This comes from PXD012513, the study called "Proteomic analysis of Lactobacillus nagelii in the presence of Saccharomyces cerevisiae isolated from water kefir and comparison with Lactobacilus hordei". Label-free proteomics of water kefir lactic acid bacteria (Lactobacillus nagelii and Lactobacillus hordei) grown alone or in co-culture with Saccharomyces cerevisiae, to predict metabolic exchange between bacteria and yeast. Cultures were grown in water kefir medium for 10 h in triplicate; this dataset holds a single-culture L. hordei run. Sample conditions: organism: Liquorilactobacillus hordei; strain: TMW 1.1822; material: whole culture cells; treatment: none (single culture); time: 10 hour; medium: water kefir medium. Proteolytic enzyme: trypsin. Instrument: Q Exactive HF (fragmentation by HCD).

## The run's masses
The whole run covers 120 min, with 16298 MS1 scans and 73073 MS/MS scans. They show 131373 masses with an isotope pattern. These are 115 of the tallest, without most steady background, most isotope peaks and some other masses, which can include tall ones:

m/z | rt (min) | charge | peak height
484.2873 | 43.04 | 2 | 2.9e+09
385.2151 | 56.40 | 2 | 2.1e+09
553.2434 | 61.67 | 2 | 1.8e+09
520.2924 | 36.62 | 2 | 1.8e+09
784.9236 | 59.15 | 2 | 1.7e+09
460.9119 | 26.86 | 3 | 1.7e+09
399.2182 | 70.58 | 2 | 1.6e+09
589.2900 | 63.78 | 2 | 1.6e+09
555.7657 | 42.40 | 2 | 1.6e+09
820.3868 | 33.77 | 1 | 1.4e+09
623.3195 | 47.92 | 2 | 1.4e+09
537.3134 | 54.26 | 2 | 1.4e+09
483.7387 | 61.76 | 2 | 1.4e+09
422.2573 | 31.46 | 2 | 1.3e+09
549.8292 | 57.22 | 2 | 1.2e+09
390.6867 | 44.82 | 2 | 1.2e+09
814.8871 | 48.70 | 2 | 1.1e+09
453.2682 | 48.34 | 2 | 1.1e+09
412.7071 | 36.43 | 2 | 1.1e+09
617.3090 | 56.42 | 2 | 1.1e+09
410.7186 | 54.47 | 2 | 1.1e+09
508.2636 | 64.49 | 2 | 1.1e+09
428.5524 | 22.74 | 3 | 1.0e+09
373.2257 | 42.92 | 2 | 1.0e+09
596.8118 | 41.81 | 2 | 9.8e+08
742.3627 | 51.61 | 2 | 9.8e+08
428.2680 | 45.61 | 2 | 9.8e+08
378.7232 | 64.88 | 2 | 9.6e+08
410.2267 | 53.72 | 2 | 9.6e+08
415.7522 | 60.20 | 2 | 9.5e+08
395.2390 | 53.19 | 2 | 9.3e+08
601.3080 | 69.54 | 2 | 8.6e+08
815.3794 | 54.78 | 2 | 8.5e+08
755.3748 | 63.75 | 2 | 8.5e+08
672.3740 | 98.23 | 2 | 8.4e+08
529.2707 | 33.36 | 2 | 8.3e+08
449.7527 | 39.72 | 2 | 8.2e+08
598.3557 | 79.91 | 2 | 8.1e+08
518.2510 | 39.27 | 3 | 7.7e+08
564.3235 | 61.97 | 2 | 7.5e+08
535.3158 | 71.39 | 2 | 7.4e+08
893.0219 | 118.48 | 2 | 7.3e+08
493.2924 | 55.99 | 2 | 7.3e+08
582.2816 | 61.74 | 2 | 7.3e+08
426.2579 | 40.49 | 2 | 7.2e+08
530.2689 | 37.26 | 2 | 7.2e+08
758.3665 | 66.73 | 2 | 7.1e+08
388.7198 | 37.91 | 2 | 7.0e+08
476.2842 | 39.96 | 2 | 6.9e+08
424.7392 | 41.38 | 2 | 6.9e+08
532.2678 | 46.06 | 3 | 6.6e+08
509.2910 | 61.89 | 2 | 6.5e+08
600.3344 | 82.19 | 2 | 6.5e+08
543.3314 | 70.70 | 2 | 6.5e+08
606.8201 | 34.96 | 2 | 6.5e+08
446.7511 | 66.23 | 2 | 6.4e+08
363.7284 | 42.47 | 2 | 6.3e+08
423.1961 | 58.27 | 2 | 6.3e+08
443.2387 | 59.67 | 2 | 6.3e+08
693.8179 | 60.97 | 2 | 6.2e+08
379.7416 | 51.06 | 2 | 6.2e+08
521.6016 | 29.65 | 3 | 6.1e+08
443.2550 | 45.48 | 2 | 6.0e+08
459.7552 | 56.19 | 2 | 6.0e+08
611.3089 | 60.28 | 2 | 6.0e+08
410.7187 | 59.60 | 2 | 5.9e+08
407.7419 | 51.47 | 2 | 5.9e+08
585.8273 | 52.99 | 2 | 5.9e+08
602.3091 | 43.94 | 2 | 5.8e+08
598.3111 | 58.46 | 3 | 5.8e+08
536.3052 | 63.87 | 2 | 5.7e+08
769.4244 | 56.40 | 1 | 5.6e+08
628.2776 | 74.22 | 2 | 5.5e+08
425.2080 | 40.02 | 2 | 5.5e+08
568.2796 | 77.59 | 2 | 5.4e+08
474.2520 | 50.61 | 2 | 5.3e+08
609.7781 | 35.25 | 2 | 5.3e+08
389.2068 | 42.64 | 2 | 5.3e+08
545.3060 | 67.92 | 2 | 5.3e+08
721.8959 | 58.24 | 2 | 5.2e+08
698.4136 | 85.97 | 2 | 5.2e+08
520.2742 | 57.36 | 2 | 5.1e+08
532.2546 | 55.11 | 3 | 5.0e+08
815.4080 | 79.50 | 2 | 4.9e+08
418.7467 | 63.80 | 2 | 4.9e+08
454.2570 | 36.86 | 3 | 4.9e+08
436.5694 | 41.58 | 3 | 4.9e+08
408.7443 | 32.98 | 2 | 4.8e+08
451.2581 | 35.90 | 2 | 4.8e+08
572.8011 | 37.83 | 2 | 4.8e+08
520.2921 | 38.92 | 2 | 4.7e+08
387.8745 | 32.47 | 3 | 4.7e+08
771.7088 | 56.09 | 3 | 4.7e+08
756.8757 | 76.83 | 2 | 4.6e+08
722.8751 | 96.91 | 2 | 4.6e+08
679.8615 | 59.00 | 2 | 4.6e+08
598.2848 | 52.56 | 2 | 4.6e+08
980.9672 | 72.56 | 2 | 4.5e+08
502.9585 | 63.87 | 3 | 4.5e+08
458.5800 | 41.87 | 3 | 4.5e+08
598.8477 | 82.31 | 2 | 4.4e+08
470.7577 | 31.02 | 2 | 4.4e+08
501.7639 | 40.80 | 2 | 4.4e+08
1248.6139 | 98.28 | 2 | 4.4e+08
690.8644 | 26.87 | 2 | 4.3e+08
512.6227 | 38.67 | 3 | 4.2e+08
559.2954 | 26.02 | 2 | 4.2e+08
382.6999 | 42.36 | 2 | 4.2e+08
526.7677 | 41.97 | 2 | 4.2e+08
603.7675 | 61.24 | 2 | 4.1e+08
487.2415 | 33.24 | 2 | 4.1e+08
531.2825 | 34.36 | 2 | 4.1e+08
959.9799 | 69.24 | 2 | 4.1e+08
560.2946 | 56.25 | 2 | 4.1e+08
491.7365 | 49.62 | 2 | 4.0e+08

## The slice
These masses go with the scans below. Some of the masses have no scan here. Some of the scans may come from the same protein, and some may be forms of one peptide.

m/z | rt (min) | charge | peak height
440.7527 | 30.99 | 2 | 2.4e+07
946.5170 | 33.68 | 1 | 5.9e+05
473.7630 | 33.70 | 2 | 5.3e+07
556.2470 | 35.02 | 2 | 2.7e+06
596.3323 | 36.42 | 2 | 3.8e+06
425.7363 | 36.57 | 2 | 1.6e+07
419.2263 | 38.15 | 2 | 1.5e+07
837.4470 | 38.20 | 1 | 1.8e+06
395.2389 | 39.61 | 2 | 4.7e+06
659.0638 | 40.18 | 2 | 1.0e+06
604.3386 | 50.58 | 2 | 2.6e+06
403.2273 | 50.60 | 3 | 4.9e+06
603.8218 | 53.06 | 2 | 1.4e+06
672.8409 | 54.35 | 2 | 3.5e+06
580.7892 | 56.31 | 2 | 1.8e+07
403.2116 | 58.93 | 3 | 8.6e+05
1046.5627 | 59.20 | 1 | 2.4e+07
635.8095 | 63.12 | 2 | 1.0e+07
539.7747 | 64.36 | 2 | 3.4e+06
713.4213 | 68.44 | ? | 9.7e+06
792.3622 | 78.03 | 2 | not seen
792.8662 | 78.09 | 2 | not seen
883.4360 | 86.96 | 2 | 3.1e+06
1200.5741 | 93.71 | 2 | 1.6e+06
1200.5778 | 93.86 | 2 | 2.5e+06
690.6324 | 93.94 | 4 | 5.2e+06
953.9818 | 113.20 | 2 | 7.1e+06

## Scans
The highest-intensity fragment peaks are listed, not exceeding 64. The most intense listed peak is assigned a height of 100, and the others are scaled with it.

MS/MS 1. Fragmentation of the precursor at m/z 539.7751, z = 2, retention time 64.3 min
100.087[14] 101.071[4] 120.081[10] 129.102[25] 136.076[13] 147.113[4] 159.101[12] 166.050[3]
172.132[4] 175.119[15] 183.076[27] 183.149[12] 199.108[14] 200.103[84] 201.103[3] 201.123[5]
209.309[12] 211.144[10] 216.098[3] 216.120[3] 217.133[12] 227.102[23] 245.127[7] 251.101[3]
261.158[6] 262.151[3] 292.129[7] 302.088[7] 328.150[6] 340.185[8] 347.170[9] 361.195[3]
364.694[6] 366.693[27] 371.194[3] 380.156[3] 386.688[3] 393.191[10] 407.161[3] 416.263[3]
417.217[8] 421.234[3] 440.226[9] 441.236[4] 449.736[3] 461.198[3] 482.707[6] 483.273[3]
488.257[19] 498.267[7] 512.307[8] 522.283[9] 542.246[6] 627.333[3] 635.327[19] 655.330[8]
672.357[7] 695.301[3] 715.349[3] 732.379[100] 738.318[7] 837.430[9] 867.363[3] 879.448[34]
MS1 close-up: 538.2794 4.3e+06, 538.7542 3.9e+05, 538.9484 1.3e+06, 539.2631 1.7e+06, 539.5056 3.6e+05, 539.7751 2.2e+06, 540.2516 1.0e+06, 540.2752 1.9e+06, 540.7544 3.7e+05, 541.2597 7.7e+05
Interpreted peaks: [(175.12, "y1 +R"), (417.22, "y4 +ANG"), (488.26, "y5 +A"), (635.33, "y6 +F"), (732.38, "y7 +P"), (366.69, "y7^2"), (879.45, "y8 +F"), (440.23, "y8^2"), (200.10, "b2 +AQ"), (347.17, "b3 +F"), (183.08, "b2-17"), (715.35, "b7-18"), (217.13, "internal FP-28"), (245.13, "internal FP"), (101.07, "imm Q"), (120.08, "imm F")]
Candidate sequences:
  AQFPFAANGR, 99%
Protein: Dihydrolipoyl dehydrogenase (BSQ49_00280, A0A3Q8C8C0, Liquorilactobacillus hordei)

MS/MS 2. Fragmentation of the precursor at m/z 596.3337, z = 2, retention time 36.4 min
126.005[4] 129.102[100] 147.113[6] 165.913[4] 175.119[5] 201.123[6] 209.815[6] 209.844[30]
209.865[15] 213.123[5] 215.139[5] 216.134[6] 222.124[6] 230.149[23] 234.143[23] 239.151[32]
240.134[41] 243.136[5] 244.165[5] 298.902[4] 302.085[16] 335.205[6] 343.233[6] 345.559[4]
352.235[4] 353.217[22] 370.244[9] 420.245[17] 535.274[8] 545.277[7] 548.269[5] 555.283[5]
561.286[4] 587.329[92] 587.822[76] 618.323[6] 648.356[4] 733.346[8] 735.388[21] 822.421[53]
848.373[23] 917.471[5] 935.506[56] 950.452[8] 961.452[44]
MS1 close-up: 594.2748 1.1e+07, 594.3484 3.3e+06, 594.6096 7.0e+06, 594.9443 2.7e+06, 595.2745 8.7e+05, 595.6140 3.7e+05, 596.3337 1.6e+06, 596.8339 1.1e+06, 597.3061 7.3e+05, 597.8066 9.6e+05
Interpreted peaks: [(147.11, "y1 +K"), (234.14, "y2 +S"), (420.25, "y4 +SV"), (535.27, "y5 +D"), (648.36, "y6 +L"), (735.39, "y7 +S"), (822.42, "y8 +S"), (935.51, "y9 +L"), (370.24, "b3 +QKL"), (129.10, "y1-18"), (216.13, "y2-18"), (239.15, "b2-18"), (240.13, "b2-17"), (352.24, "b3-18"), (353.22, "b3-17"), (587.33, "p-18^2"), (587.82, "p-17^2"), (201.12, "internal LS")]
Candidate sequences:
  QKLSSLDSVSK, 99%
Protein: Cell division protein FtsX (BSQ49_03040, A0A3Q8C8X3, Liquorilactobacillus hordei)

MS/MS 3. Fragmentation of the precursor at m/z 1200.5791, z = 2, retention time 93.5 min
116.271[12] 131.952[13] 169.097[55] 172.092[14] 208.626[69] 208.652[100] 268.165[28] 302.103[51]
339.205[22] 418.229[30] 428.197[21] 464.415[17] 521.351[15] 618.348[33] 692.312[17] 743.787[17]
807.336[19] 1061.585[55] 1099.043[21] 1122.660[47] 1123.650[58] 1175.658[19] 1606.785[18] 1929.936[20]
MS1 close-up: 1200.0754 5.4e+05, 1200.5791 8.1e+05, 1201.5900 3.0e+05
Interpreted peaks: [(418.23, "y4"), (618.35, "y6 +TV"), (1061.59, "y11"), (1929.94, "y18"), (1099.04, "y21^2 +PAV"), (268.17, "internal PAV"), (428.20, "internal PAVC[+57.0215]"), (692.31, "internal PAVC[+57.0215]YT")]
Candidate sequences:
  AMPAVC[+57.0215]YTDSEIATTGLTVAEAK selected as M+1, 60%
Protein: Dihydrolipoyl dehydrogenase (BSQ49_00280, A0A3Q8C8C0, Liquorilactobacillus hordei), if the peptide is right

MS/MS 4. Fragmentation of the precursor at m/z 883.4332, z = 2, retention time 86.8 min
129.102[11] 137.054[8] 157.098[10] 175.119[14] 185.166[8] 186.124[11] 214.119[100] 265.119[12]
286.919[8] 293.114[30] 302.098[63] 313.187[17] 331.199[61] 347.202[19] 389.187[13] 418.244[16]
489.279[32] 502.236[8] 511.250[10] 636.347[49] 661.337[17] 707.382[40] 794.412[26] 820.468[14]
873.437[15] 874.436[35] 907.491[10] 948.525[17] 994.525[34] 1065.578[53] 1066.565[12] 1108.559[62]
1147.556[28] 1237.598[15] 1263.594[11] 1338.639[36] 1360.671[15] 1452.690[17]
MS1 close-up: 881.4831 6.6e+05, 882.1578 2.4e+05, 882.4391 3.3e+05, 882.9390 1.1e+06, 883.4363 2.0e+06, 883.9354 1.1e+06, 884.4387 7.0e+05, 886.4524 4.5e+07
Interpreted peaks: [(331.20, "y3 +PSK"), (661.34, "y6 +GC[+57.0215]I"), (874.44, "y8 +NV"), (1147.56, "y10 +C[+57.0215]L"), (1360.67, "y13 +GGV"), (293.11, "b2 +EY"), (129.10, "y1-18"), (313.19, "y3-18"), (502.24, "b5-18"), (265.12, "a2")]
Candidate sequences:
  EYIGGVC[+57.0215]LNVGC[+57.0215]IPSK, 90%
Protein: Dihydrolipoyl dehydrogenase (BSQ49_00280, A0A3Q8C8C0, Liquorilactobacillus hordei)
Likely interfering peptide: VNVNTEC[+57.0215]QLAFAAATR, charge 2, m/z 882.94; its peaks: y1 175.12, b2 214.12, y3 347.20, y4 418.24, y5 489.28, y6 636.35, y7 707.38, y8 820.47, y9 948.53, y10 1108.56, y11 1237.60, y13 1452.69

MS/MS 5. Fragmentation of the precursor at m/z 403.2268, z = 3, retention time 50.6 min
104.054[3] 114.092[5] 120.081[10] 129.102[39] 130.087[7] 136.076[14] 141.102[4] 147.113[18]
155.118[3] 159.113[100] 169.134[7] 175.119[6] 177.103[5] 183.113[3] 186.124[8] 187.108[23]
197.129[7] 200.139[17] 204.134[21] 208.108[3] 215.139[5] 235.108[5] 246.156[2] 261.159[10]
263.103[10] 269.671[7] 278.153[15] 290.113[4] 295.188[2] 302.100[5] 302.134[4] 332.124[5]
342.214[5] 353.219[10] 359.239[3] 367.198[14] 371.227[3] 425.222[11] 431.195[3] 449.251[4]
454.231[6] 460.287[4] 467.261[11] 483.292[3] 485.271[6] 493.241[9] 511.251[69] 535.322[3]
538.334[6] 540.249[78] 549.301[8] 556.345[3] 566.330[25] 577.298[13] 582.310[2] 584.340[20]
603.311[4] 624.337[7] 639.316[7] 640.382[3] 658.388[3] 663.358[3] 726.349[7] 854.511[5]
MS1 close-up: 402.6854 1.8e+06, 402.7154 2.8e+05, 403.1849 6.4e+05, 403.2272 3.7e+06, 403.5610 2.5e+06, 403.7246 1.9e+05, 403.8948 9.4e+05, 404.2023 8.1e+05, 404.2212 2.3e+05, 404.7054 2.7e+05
Interpreted peaks: [(147.11, "y1 +K"), (204.13, "y2 +G"), (367.20, "y3 +Y"), (454.23, "y4 +S"), (511.25, "y5 +G"), (624.34, "y6 +I"), (371.23, "b3 +ELK"), (485.27, "b4 +N"), (584.34, "b5 +V"), (129.10, "y1-18"), (130.09, "y1-17"), (186.12, "y2-18"), (187.11, "y2-17"), (493.24, "y5-18"), (353.22, "b3-18"), (467.26, "b4-18"), (566.33, "b5-18"), (215.14, "a2"), (556.35, "a5"), (342.21, "internal KNV"), (136.08, "imm Y")]
Candidate sequences:
  ELKNVIGSYGK, 99%
Protein: Cell division protein FtsX (BSQ49_03040, A0A3Q8C8X3, Liquorilactobacillus hordei)

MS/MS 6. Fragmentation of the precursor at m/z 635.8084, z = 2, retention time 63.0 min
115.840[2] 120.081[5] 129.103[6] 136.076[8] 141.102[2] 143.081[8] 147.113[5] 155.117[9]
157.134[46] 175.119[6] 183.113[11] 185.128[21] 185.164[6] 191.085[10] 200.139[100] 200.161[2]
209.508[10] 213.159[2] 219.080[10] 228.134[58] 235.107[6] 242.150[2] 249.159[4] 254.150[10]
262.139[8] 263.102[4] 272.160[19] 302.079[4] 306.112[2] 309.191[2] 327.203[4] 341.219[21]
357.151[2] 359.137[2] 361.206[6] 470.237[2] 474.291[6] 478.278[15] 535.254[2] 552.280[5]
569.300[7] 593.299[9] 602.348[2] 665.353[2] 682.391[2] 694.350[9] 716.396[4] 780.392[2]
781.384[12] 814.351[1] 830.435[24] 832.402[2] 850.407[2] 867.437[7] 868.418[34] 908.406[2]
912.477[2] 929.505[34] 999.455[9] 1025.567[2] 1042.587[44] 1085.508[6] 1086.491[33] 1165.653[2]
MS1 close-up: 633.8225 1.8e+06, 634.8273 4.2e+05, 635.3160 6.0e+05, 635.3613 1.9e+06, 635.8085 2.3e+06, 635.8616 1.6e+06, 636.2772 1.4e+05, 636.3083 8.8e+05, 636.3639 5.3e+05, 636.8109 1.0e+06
Interpreted peaks: [(175.12, "y1 +R"), (478.28, "y4 +GFV"), (593.30, "y5 +N[+0.9840]"), (694.35, "y6 +T"), (781.38, "y7 +S"), (868.42, "y8 +S"), (999.46, "y9 +M"), (1086.49, "y10 +S"), (185.13, "b2 +AI"), (272.16, "b3 +S"), (850.41, "y8-18"), (254.15, "b3-18"), (157.13, "a2"), (306.11, "internal SMS"), (120.08, "imm F")]
Candidate sequences:
  AISMSSTN[+0.9840]GFVR, 99%
Protein: Dihydrolipoyl dehydrogenase (BSQ49_00280, A0A3Q8C8C0, Liquorilactobacillus hordei)

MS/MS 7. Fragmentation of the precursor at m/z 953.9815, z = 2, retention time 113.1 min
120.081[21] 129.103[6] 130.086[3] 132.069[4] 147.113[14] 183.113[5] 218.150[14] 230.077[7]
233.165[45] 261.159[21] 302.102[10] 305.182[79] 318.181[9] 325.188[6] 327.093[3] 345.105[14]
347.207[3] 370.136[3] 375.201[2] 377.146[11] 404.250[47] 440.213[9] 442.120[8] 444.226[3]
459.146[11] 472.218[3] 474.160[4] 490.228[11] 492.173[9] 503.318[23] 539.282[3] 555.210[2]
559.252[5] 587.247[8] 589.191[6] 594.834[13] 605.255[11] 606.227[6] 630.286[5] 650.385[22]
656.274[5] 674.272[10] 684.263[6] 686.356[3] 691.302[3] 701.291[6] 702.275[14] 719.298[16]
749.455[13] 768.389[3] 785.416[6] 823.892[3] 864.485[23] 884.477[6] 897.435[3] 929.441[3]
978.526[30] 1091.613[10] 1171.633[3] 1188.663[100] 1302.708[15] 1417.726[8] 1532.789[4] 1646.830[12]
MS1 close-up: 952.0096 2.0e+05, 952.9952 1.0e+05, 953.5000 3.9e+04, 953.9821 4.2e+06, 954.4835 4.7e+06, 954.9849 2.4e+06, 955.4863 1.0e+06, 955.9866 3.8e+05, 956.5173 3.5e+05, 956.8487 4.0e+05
Interpreted peaks: [(147.11, "y1 +K"), (218.15, "y2 +A"), (305.18, "y3 +S"), (404.25, "y4 +V"), (503.32, "y5 +V"), (650.39, "y6 +F"), (749.46, "y7 +V"), (864.49, "y8 +D"), (978.53, "y9 +N"), (1091.61, "y10 +L"), (1188.66, "y11 +P"), (594.83, "y11^2"), (1302.71, "y12 +N"), (1417.73, "y13 +D"), (823.89, "y16^2 +GGD"), (897.44, "y17^2 +F"), (261.16, "b2 +LF"), (318.18, "b3 +G"), (375.20, "b4 +G"), (490.23, "b5 +D"), (605.26, "b6 +D"), (719.30, "b7 +N"), (929.44, "b9 +PL"), (129.10, "y1-18"), (130.09, "y1-17"), (1171.63, "y11-17"), (472.22, "b5-18"), (587.25, "b6-18"), (701.29, "b7-18"), (702.28, "b7-17"), (233.17, "a2"), (347.21, "a4"), (691.30, "a7"), (230.08, "internal DN"), (325.19, "internal NPL"), (345.11, "internal DDN"), (377.15, "internal FGGD"), (440.21, "internal DNPL"), (539.28, "internal PLNDV"), (686.36, "internal PLNDVF"), (120.08, "imm F")]
Candidate sequences:
  LFGGDDNPLNDVFVVSAK, 99%
Protein: Cell division protein FtsX (BSQ49_03040, A0A3Q8C8X3, Liquorilactobacillus hordei)

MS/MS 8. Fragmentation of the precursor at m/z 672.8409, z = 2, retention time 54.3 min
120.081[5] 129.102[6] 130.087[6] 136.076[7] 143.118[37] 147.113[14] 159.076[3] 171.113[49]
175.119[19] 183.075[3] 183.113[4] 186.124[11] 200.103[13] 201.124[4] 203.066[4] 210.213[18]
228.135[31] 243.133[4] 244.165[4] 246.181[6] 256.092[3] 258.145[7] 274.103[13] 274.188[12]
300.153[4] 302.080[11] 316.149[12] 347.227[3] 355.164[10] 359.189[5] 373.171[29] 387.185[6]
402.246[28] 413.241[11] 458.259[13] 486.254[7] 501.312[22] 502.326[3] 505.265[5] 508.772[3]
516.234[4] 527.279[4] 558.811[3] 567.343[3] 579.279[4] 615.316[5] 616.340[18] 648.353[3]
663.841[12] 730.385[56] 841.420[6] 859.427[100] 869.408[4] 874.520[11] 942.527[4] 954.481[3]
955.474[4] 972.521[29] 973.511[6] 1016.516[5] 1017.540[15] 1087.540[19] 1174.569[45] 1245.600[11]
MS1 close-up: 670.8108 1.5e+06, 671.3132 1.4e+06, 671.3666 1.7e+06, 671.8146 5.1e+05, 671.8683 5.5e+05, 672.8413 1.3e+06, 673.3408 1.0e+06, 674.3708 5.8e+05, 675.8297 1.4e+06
Interpreted peaks: [(175.12, "y1 +R"), (274.19, "y2 +V"), (402.25, "y3 +Q"), (501.31, "y4 +V"), (616.34, "y5 +D"), (730.39, "y6 +N"), (859.43, "y7 +E"), (972.52, "y8 +I"), (1087.54, "y9 +D"), (1174.57, "y10 +S"), (1245.60, "y11 +A"), (171.11, "b2 +VA"), (258.15, "b3 +S"), (373.17, "b4 +D"), (486.25, "b5 +I"), (841.42, "y7-18"), (955.47, "y8-17"), (579.28, "y10-17^2"), (355.16, "b4-18"), (143.12, "a2"), (458.26, "a5"), (663.84, "p-18^2"), (159.08, "internal AS"), (203.07, "internal SD"), (228.14, "internal VQ"), (243.13, "internal IE"), (256.09, "internal ASD-18"), (274.10, "internal ASD"), (316.15, "internal SDI"), (387.19, "internal ASDI")]
Candidate sequences:
  VASDIENDVQVR, 99%
Protein: Cell division protein FtsX (BSQ49_03040, A0A3Q8C8X3, Liquorilactobacillus hordei)

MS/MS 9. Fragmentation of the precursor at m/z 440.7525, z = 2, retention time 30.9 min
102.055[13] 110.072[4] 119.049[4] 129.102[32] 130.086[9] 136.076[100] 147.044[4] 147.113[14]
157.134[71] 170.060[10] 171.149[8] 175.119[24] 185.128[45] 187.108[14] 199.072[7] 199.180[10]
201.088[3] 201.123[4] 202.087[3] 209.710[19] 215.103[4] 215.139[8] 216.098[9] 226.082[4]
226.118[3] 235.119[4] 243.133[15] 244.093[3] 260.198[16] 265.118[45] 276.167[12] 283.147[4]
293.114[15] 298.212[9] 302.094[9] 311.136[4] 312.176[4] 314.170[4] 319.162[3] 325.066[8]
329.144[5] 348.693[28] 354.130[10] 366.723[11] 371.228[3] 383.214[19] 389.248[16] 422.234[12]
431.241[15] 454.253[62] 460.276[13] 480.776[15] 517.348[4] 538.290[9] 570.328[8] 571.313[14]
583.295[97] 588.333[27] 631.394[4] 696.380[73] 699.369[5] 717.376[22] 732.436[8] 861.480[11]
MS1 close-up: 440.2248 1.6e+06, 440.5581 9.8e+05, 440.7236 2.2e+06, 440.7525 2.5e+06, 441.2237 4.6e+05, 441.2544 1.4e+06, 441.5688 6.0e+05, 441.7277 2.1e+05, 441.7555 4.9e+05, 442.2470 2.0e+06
Interpreted peaks: [(175.12, "y1 +R"), (312.18, "y2 +H"), (383.21, "y3 +A"), (454.25, "y4 +A"), (583.30, "y5 +E"), (696.38, "y6 +I"), (348.69, "y6^2"), (185.13, "b2 +AL"), (298.21, "b3 +I"), (283.15, "y5-18^2"), (157.13, "a2"), (201.09, "internal EA"), (215.14, "internal IE-28"), (243.13, "internal IE"), (314.17, "internal IEA"), (102.06, "imm E"), (110.07, "imm H")]
Candidate sequences:
  ALIEAAHR, 99%
Protein: Dihydrolipoyl dehydrogenase (BSQ49_00280, A0A3Q8C8C0, Liquorilactobacillus hordei)

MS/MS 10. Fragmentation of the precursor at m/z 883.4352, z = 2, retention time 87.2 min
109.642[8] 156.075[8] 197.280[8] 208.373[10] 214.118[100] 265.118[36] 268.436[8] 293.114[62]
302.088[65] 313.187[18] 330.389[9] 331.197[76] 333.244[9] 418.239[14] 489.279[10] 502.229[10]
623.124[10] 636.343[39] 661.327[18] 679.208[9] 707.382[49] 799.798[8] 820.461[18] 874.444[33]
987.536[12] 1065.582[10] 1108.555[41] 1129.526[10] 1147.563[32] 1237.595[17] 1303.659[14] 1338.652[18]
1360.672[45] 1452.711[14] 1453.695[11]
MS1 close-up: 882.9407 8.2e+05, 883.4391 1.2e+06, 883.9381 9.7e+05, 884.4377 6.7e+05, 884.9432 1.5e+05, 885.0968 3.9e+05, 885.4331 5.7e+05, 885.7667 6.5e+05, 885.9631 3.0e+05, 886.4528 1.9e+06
Same precursor as scan 4 and at about the same time. Recurring here: scan 4's b2, y3, y6, y8, y10 and y13.
Interpreted peaks: [(331.20, "y3 +PSK"), (661.33, "y6 +GC[+57.0215]I"), (874.44, "y8 +NV"), (987.54, "y9 +L"), (1147.56, "y10 +C[+57.0215]"), (1303.66, "y12 +GV"), (1360.67, "y13 +G"), (293.11, "b2 +EY"), (313.19, "y3-18"), (502.23, "b5-18"), (265.12, "a2")]
Candidate sequences:
  EYIGGVC[+57.0215]LNVGC[+57.0215]IPSK, 99%
Protein: Dihydrolipoyl dehydrogenase (BSQ49_00280, A0A3Q8C8C0, Liquorilactobacillus hordei)
Likely interfering peptide: VNVNTEC[+57.0215]QLAFAAATR, charge 2, m/z 882.94; its peaks: b2 214.12, y4 418.24, y5 489.28, y6 636.34, y7 707.38, y10 1108.56, b10 1129.53, y11 1237.60, y12 1338.65

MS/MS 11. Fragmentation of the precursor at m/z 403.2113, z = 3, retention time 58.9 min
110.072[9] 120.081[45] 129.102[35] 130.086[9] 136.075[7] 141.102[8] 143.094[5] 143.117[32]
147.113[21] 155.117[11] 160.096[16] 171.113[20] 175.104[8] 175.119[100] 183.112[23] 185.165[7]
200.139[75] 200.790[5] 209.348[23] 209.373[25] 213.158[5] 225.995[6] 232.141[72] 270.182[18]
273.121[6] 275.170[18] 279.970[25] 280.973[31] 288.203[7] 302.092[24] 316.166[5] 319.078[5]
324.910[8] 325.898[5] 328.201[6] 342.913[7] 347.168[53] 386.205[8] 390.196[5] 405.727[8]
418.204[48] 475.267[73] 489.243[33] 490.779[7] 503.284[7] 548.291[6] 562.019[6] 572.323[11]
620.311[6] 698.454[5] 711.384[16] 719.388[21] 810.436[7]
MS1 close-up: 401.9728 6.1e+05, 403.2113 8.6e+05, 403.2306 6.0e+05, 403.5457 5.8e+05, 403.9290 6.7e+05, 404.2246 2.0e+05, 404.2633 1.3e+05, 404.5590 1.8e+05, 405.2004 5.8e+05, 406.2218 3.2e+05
Interpreted peaks: [(175.12, "y1 +R"), (232.14, "y2 +G"), (347.17, "y3 +N[+0.9840]"), (418.20, "y4 +A"), (489.24, "y5 +A"), (200.14, "b2 +KA"), (328.20, "b3 +Q"), (475.27, "b4 +F"), (572.32, "b5 +P"), (719.39, "b6 +F"), (183.11, "b2-17"), (316.17, "internal PFA"), (120.08, "imm F")]
Candidate sequences:
  KAQFPFAAN[+0.9840]GR, 99%
Protein: Dihydrolipoyl dehydrogenase (BSQ49_00280, A0A3Q8C8C0, Liquorilactobacillus hordei)

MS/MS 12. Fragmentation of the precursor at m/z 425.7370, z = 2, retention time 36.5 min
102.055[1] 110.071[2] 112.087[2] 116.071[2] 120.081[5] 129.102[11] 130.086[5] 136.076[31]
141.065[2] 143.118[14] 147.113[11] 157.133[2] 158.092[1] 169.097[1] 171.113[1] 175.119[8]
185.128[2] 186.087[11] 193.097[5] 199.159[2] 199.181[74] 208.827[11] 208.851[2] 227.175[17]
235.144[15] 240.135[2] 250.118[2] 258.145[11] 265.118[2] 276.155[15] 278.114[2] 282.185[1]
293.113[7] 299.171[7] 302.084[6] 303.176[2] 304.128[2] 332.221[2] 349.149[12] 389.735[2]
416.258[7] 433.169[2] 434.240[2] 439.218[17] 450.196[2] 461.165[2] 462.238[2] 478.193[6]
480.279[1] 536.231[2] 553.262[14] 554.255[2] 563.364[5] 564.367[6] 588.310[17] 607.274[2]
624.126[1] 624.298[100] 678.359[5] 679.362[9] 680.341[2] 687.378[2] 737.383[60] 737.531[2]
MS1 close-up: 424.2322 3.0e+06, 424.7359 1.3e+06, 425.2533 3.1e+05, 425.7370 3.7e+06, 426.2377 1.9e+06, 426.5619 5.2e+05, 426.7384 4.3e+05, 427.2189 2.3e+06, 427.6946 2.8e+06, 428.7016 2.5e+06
Interpreted peaks: [(147.11, "y1 +K"), (276.16, "y2 +E"), (439.22, "y3 +Y"), (553.26, "y4 +N"), (624.30, "y5 +A"), (737.38, "y6 +L"), (227.18, "b2 +IL"), (129.10, "y1-18"), (130.09, "y1-17"), (258.15, "y2-18"), (536.23, "y4-17"), (607.27, "y5-17"), (199.18, "a2"), (157.13, "internal LA-28"), (158.09, "internal AN-28"), (185.13, "internal LA"), (186.09, "internal AN"), (250.12, "internal NY-28"), (265.12, "internal YE-28"), (278.11, "internal NY"), (293.11, "internal YE"), (299.17, "internal LAN"), (349.15, "internal ANY"), (462.24, "internal LANY"), (478.19, "internal ANYE"), (102.06, "imm E"), (136.08, "imm Y")]
Candidate sequences:
  ILANYEK, 99%
Protein: Dihydrolipoyl dehydrogenase (BSQ49_00280, A0A3Q8C8C0, Liquorilactobacillus hordei)

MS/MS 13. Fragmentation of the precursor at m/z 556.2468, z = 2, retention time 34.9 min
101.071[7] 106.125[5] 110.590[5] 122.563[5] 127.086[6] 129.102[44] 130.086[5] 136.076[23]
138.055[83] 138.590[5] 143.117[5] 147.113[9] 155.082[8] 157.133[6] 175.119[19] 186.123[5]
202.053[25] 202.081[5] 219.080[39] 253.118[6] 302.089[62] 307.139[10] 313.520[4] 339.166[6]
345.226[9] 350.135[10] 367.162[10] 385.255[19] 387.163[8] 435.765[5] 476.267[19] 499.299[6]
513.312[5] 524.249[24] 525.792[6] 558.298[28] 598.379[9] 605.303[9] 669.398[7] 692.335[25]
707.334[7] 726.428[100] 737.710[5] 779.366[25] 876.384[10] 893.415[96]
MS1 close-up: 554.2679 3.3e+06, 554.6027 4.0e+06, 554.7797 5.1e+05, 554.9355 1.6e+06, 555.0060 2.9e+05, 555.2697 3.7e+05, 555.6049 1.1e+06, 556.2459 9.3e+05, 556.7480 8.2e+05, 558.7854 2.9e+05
Interpreted peaks: [(175.12, "y1 +R"), (345.23, "y3 +GL"), (476.27, "y4 +M"), (605.30, "y5 +E"), (692.34, "y6 +S"), (779.37, "y7 +S"), (893.42, "y8 +N"), (219.08, "b2 +AM[+15.9949]"), (876.38, "y8-17"), (155.08, "b2-64"), (524.25, "p-64^2")]
Candidate sequences:
  AM[+15.9949]NSSEMGLR, 99%
Protein: Dihydrolipoyl dehydrogenase (BSQ49_00280, A0A3Q8C8C0, Liquorilactobacillus hordei)

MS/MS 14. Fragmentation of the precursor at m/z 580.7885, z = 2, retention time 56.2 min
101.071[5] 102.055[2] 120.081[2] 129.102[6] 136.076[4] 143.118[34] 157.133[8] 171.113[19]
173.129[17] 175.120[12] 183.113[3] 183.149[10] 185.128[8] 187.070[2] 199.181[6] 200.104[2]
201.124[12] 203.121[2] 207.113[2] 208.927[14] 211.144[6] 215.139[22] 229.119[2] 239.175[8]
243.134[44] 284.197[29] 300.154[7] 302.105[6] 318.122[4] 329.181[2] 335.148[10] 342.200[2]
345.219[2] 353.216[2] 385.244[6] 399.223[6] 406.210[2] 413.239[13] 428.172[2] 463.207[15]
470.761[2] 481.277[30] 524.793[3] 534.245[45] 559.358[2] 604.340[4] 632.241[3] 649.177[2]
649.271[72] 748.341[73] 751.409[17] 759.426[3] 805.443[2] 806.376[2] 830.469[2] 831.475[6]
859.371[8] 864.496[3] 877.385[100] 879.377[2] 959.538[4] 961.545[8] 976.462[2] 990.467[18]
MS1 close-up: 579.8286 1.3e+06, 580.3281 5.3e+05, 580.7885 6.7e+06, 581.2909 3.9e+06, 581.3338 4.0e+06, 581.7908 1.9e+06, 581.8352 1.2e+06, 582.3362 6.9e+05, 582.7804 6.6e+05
Interpreted peaks: [(175.12, "y1 +R"), (335.15, "y2 +C[+57.0215]"), (463.21, "y3 +Q"), (534.25, "y4 +A"), (649.27, "y5 +D"), (748.34, "y6 +V"), (877.39, "y7 +E"), (990.47, "y8 +I"), (171.11, "b2 +GL"), (284.20, "b3 +I"), (413.24, "b4 +E"), (318.12, "y2-17"), (632.24, "y5-17"), (859.37, "y7-18"), (143.12, "a2"), (385.24, "a4"), (187.07, "internal DA"), (200.10, "internal AQ"), (215.14, "internal IE-28"), (229.12, "internal EV"), (243.13, "internal IE"), (342.20, "internal IEV"), (101.07, "imm Q"), (102.06, "imm E")]
Candidate sequences:
  GLIEVDAQC[+57.0215]R, 99%
Protein: Dihydrolipoyl dehydrogenase (BSQ49_00280, A0A3Q8C8C0, Liquorilactobacillus hordei)
Likely interfering peptide: LSPIFEATKR, charge 2, m/z 581.33; its peaks: b2 201.12, y5 604.34, y6 751.41, y7 864.50, y8 961.55

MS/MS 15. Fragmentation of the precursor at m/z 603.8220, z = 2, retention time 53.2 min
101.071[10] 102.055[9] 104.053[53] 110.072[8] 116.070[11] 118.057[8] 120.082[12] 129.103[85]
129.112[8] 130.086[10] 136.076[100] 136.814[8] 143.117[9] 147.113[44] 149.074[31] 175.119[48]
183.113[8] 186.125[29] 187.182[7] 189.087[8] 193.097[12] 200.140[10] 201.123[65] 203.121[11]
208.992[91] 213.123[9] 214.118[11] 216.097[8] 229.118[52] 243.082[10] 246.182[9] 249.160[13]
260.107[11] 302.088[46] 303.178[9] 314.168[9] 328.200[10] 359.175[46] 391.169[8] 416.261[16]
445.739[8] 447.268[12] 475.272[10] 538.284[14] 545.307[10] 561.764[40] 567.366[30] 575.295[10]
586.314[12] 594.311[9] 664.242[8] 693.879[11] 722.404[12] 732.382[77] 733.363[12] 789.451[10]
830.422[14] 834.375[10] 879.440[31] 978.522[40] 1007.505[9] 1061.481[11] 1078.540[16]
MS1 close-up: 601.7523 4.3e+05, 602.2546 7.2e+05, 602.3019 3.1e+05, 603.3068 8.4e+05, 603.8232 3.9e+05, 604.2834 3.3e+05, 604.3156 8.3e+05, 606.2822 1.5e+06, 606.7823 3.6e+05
Relative to scan 11, the neutral mass is about 0.98 Da lighter. Recurring here: that scan's b2, b3, b4 and y1.
Interpreted peaks: [(175.12, "y1 +R"), (732.38, "y7"), (879.44, "y8 +F"), (1007.51, "y9 +Q"), (1078.54, "y10 +A"), (200.14, "b2 +KA"), (328.20, "b3 +Q"), (475.27, "b4 +F"), (183.11, "b2-17"), (101.07, "imm Q"), (120.08, "imm F")]
Candidate sequences:
  KAQFPFAANGR, 99%
Protein: Dihydrolipoyl dehydrogenase (BSQ49_00280, A0A3Q8C8C0, Liquorilactobacillus hordei)

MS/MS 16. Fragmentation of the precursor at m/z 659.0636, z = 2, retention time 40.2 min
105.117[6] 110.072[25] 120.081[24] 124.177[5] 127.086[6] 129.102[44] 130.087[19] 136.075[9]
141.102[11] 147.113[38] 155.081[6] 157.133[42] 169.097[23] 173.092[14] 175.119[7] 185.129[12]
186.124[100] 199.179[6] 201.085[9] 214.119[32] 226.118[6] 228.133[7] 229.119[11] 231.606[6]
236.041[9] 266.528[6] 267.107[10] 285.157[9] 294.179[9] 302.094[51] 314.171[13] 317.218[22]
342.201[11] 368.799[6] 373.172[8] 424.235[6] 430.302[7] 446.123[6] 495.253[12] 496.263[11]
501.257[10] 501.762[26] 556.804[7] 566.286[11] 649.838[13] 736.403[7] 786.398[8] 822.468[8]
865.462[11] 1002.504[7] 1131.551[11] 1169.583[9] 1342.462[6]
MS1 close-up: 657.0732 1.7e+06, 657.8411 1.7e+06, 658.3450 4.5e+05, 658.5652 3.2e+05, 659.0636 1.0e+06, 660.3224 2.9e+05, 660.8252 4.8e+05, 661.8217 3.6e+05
Interpreted peaks: none
Candidate sequences: not identified

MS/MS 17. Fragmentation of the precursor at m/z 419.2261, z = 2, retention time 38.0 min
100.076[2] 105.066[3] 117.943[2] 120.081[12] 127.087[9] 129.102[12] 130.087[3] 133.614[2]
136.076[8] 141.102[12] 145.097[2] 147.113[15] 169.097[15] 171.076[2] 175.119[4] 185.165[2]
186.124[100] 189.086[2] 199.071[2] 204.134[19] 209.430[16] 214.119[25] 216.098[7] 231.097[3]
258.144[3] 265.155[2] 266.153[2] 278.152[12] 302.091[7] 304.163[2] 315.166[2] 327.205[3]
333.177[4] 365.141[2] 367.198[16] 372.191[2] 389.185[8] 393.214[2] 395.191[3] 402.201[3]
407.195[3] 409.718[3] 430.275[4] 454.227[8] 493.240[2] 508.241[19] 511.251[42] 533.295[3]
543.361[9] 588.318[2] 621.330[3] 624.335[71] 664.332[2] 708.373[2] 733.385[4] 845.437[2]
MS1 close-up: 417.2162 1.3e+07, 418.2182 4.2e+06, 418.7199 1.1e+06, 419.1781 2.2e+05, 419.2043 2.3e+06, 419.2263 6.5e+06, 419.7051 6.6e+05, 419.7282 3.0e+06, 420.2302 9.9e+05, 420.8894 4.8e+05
Relative to scan 5, this peptide measures about 370.22 Da lighter. Shared peaks include that scan's y1, y2, y3, y4, y5 and y6. Moved by the same mass: scan 5's b5 to 214.12 (b2 here).
Interpreted peaks: [(147.11, "y1 +K"), (204.13, "y2 +G"), (367.20, "y3 +Y"), (454.23, "y4 +S"), (511.25, "y5 +G"), (624.34, "y6 +I"), (214.12, "b2 +NV"), (327.21, "b3 +I"), (129.10, "y1-18"), (130.09, "y1-17"), (493.24, "y5-18"), (186.12, "a2"), (258.14, "internal IGS"), (136.08, "imm Y")]
Candidate sequences:
  NVIGSYGK, 99%
Protein: Cell division protein FtsX (BSQ49_03040, A0A3Q8C8X3, Liquorilactobacillus hordei)

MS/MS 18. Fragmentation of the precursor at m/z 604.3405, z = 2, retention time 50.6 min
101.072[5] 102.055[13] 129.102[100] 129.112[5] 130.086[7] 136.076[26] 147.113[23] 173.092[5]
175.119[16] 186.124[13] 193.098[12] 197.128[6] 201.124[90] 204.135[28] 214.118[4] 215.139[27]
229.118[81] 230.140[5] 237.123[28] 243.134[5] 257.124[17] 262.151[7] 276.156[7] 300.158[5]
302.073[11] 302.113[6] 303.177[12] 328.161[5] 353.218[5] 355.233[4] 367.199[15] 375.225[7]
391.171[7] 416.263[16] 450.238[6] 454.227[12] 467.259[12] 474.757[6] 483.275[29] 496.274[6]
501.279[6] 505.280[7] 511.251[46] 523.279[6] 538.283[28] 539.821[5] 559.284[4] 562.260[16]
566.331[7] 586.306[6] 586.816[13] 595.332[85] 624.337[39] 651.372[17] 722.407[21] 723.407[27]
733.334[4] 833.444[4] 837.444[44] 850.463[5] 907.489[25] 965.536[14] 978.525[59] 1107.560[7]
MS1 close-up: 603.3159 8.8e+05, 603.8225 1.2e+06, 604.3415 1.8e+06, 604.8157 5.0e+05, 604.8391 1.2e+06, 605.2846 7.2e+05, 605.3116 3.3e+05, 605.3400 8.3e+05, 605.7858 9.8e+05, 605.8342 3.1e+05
The same neutral mass as scan 5, at another charge and at about the same time. The peaks in common include that scan's y1, y2, y3, y4, y5 and y6.
Interpreted peaks: [(147.11, "y1 +K"), (204.14, "y2 +G"), (367.20, "y3 +Y"), (454.23, "y4 +S"), (511.25, "y5 +G"), (624.34, "y6 +I"), (723.41, "y7 +V"), (837.44, "y8 +N"), (965.54, "y9 +K"), (483.28, "y9^2"), (539.82, "y10^2 +L"), (243.13, "b2 +EL"), (129.10, "y1-18"), (130.09, "y1-17"), (186.12, "y2-18"), (474.76, "y9-17^2"), (353.22, "b3-18"), (467.26, "b4-18"), (566.33, "b5-18"), (102.06, "a1"), (215.14, "a2"), (595.33, "p-18^2"), (136.08, "imm Y")]
Candidate sequences:
  ELKNVIGSYGK, 90%
Protein: Cell division protein FtsX (BSQ49_03040, A0A3Q8C8X3, Liquorilactobacillus hordei)
Likely interfering peptide: VEAGQAIYVEK, charge 2, m/z 603.82; its peaks: b2 229.12, y2 276.16, b3 300.16, y3 375.23, y5 651.37, y6 722.41, y7 850.46, y8 907.49, y9 978.53

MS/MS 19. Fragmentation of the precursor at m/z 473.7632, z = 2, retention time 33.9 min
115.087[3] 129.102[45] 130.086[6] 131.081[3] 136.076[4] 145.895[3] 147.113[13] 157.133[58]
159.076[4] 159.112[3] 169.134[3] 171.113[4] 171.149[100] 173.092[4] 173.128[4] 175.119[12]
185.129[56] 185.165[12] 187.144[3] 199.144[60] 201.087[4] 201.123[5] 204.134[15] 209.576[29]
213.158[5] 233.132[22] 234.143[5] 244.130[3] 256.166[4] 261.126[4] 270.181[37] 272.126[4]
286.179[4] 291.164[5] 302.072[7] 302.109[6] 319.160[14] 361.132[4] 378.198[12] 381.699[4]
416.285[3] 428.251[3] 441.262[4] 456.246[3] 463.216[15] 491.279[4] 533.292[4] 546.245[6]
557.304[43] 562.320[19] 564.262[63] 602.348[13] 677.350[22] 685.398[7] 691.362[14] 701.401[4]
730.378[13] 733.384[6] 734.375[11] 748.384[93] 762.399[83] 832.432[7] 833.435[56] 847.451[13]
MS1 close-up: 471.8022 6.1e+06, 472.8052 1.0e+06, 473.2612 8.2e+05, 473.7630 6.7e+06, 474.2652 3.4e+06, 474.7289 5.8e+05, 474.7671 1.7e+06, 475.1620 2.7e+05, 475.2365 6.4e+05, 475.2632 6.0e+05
Interpreted peaks: [(147.11, "y1 +K"), (234.14, "y2 +S"), (291.16, "y3 +G"), (378.20, "y4 +S"), (491.28, "y5 +I"), (562.32, "y6 +A"), (691.36, "y7 +E"), (762.40, "y8 +A"), (381.70, "y8^2"), (833.44, "y9 +A"), (185.13, "b2 +IA"), (256.17, "b3 +A"), (456.25, "b5 +EA"), (129.10, "y1-18"), (130.09, "y1-17"), (157.13, "a2"), (428.25, "a5"), (272.13, "internal AAE")]
Candidate sequences:
  IAAEAISGSK, 99%
Protein: Dihydrolipoyl dehydrogenase (BSQ49_00280, A0A3Q8C8C0, Liquorilactobacillus hordei)

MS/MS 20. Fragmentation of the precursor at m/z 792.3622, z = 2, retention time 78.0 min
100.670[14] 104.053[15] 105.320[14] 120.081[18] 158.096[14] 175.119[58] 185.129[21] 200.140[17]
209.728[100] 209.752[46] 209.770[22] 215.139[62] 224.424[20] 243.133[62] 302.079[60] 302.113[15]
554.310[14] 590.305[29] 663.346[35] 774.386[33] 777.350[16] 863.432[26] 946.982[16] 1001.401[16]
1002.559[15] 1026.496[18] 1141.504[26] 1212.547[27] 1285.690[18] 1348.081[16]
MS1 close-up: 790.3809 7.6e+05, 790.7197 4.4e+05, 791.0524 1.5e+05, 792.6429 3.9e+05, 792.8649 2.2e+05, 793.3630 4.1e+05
Interpreted peaks: [(175.12, "y1 +R"), (590.31, "y5"), (863.43, "y7 +C[+57.0215]I"), (1026.50, "y8 +Y"), (1141.50, "y9 +D"), (1212.55, "y10 +A"), (243.13, "b2 +EL"), (215.14, "a2")]
Candidate sequences:
  ELEADYC[+57.0215]IVC[+57.0215]VGR, 99%
Protein: Dihydrolipoyl dehydrogenase (BSQ49_00280, A0A3Q8C8C0, Liquorilactobacillus hordei)

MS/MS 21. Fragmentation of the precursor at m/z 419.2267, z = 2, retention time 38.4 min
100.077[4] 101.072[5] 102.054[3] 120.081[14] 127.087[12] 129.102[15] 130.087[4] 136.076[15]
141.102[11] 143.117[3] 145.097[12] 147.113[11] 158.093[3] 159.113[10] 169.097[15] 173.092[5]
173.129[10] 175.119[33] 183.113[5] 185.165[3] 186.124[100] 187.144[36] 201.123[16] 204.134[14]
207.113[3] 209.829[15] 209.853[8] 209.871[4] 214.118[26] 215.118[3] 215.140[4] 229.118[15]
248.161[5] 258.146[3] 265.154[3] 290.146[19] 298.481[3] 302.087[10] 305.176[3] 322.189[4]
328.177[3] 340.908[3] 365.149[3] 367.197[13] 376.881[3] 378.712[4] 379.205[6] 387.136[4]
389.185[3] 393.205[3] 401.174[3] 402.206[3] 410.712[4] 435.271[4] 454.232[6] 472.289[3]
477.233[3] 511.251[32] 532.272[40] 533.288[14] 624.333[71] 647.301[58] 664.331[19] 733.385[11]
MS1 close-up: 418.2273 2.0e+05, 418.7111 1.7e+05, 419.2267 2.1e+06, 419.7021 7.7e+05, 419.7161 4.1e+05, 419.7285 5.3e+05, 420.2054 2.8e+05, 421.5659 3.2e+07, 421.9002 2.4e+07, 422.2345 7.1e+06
Same precursor as scan 17 and at about the same time. Shared peaks include that scan's b2, y1, y2, y3, y4, y5 and y6.
Interpreted peaks: [(147.11, "y1 +K"), (204.13, "y2 +G"), (367.20, "y3 +Y"), (454.23, "y4 +S"), (511.25, "y5 +G"), (624.33, "y6 +I"), (214.12, "b2 +NV"), (129.10, "y1-18"), (130.09, "y1-17"), (186.12, "a2"), (410.71, "p-17^2"), (258.15, "internal IGS"), (136.08, "imm Y")]
Candidate sequences:
  NVIGSYGK, 99%
Protein: Cell division protein FtsX (BSQ49_03040, A0A3Q8C8X3, Liquorilactobacillus hordei)

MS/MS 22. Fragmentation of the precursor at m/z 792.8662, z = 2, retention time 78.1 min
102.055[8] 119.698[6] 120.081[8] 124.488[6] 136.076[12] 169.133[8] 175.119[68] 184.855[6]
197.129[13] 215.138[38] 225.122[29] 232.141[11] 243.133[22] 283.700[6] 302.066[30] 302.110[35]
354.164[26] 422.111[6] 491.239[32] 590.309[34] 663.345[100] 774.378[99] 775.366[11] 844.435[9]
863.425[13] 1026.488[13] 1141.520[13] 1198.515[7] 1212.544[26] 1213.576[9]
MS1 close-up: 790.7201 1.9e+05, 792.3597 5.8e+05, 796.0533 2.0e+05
Interpreted peaks: [(175.12, "y1 +R"), (232.14, "y2 +G"), (491.24, "y4 +C[+57.0215]V"), (590.31, "y5 +V"), (863.43, "y7 +C[+57.0215]I"), (1026.49, "y8 +Y"), (1141.52, "y9 +D"), (1212.54, "y10 +A"), (243.13, "b2 +EL"), (225.12, "b2-18"), (354.16, "b3-18"), (102.06, "a1"), (215.14, "a2"), (136.08, "imm Y")]
Candidate sequences:
  ELEADYC[+57.0215]IVC[+57.0215]VGR selected as M+1, 99%
Protein: Dihydrolipoyl dehydrogenase (BSQ49_00280, A0A3Q8C8C0, Liquorilactobacillus hordei)

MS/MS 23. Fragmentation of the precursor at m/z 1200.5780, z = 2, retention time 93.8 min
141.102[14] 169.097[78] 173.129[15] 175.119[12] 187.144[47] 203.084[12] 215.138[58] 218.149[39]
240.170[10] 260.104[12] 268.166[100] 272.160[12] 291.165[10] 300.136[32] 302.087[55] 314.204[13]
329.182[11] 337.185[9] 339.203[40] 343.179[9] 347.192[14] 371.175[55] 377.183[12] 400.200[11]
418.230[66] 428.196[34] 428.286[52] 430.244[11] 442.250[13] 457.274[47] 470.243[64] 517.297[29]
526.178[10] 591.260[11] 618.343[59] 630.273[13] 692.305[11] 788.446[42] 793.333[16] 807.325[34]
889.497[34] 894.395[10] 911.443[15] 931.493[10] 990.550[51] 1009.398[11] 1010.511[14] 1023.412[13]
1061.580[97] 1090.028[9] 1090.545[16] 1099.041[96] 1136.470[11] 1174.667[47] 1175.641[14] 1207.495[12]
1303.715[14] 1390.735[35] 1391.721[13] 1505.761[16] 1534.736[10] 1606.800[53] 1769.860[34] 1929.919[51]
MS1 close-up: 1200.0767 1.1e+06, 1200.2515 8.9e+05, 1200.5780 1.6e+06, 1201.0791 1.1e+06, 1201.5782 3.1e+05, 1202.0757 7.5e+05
Interpreted peaks: [(218.15, "y2 +AK"), (347.19, "y3 +E"), (418.23, "y4 +A"), (517.30, "y5 +V"), (618.34, "y6 +T"), (788.45, "y8 +GL"), (889.50, "y9 +T"), (990.55, "y10 +T"), (1061.58, "y11 +A"), (1174.67, "y12 +I"), (1303.72, "y13 +E"), (1390.74, "y14 +S"), (1505.76, "y15 +D"), (1606.80, "y16 +T"), (1769.86, "y17 +Y"), (1929.92, "y18 +C[+57.0215]"), (1099.04, "y21^2 +PAV"), (203.08, "b2 +AM"), (300.14, "b3 +P"), (371.18, "b4 +A"), (470.24, "b5 +V"), (630.27, "b6 +C[+57.0215]"), (793.33, "b7 +Y"), (894.40, "b8 +T"), (1009.40, "b9 +D"), (329.18, "y3-18"), (1090.03, "y21-18^2"), (343.18, "a4"), (442.25, "a5"), (141.10, "internal PA-28"), (169.10, "internal PA"), (187.14, "internal LT-28"), (215.14, "internal LT"), (260.10, "internal VC[+57.0215]"), (268.17, "internal PAV"), (272.16, "internal TGL"), (314.20, "internal LTV"), (428.20, "internal PAVC[+57.0215]"), (591.26, "internal PAVC[+57.0215]Y"), (692.31, "internal PAVC[+57.0215]YT")]
Candidate sequences:
  AMPAVC[+57.0215]YTDSEIATTGLTVAEAK selected as M+1, 99%
Protein: Dihydrolipoyl dehydrogenase (BSQ49_00280, A0A3Q8C8C0, Liquorilactobacillus hordei)

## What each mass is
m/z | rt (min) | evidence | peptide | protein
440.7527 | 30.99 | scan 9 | ALIEAAHR | Dihydrolipoyl dehydrogenase (A0A3Q8C8C0)
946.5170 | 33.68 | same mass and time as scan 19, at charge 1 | IAAEAISGSK | Dihydrolipoyl dehydrogenase (A0A3Q8C8C0)
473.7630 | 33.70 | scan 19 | IAAEAISGSK | Dihydrolipoyl dehydrogenase (A0A3Q8C8C0)
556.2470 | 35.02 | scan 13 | AM[+15.9949]NSSEMGLR | Dihydrolipoyl dehydrogenase (A0A3Q8C8C0)
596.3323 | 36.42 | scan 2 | QKLSSLDSVSK | Cell division protein FtsX (A0A3Q8C8X3)
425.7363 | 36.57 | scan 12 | ILANYEK | Dihydrolipoyl dehydrogenase (A0A3Q8C8C0)
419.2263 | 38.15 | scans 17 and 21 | NVIGSYGK | Cell division protein FtsX (A0A3Q8C8X3)
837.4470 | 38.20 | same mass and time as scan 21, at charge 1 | NVIGSYGK | Cell division protein FtsX (A0A3Q8C8X3)
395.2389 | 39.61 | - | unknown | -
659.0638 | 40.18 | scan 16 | unknown | -
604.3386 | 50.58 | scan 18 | ELKNVIGSYGK | Cell division protein FtsX (A0A3Q8C8X3)
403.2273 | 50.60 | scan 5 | ELKNVIGSYGK | Cell division protein FtsX (A0A3Q8C8X3)
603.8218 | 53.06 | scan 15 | KAQFPFAANGR | Dihydrolipoyl dehydrogenase (A0A3Q8C8C0)
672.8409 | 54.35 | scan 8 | VASDIENDVQVR | Cell division protein FtsX (A0A3Q8C8X3)
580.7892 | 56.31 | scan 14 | GLIEVDAQC[+57.0215]R | Dihydrolipoyl dehydrogenase (A0A3Q8C8C0)
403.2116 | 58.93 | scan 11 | KAQFPFAAN[+0.9840]GR | Dihydrolipoyl dehydrogenase (A0A3Q8C8C0)
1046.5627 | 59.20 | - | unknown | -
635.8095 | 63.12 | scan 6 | AISMSSTN[+0.9840]GFVR | Dihydrolipoyl dehydrogenase (A0A3Q8C8C0)
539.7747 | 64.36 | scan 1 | AQFPFAANGR | Dihydrolipoyl dehydrogenase (A0A3Q8C8C0)
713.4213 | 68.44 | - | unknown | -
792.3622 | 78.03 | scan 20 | ELEADYC[+57.0215]IVC[+57.0215]VGR | Dihydrolipoyl dehydrogenase (A0A3Q8C8C0)
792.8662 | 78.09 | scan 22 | ELEADYC[+57.0215]IVC[+57.0215]VGR selected as M+1 | Dihydrolipoyl dehydrogenase (A0A3Q8C8C0)
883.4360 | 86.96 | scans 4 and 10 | EYIGGVC[+57.0215]LNVGC[+57.0215]IPSK | Dihydrolipoyl dehydrogenase (A0A3Q8C8C0)
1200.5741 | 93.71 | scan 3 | AMPAVC[+57.0215]YTDSEIATTGLTVAEAK selected as M+1 (uncertain) | Dihydrolipoyl dehydrogenase (A0A3Q8C8C0), if the peptide is right
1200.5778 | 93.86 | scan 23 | AMPAVC[+57.0215]YTDSEIATTGLTVAEAK selected as M+1 | Dihydrolipoyl dehydrogenase (A0A3Q8C8C0)
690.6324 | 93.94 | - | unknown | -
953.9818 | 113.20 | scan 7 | LFGGDDNPLNDVFVVSAK | Cell division protein FtsX (A0A3Q8C8X3)

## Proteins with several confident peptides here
- Scans 1, 4, 6, 9, 10, 11, 12, 13, 14, 15, 19, 20, 22 and 23: 11 peptides of Dihydrolipoyl dehydrogenase (BSQ49_00280, A0A3Q8C8C0, Liquorilactobacillus hordei). These scans cover residues 41-64, 68-77, 212-218, 263-275, 295-304, 332-341, 348-370 and 378-400 of its 468 residues. Scan 3 may belong here too.
- Scans 2, 5, 7, 8, 17, 18 and 21: 5 peptides of Cell division protein FtsX (BSQ49_03040, A0A3Q8C8X3, Liquorilactobacillus hordei). These scans cover residues 51-62, 79-89, 98-108 and 112-129 of its 295 residues.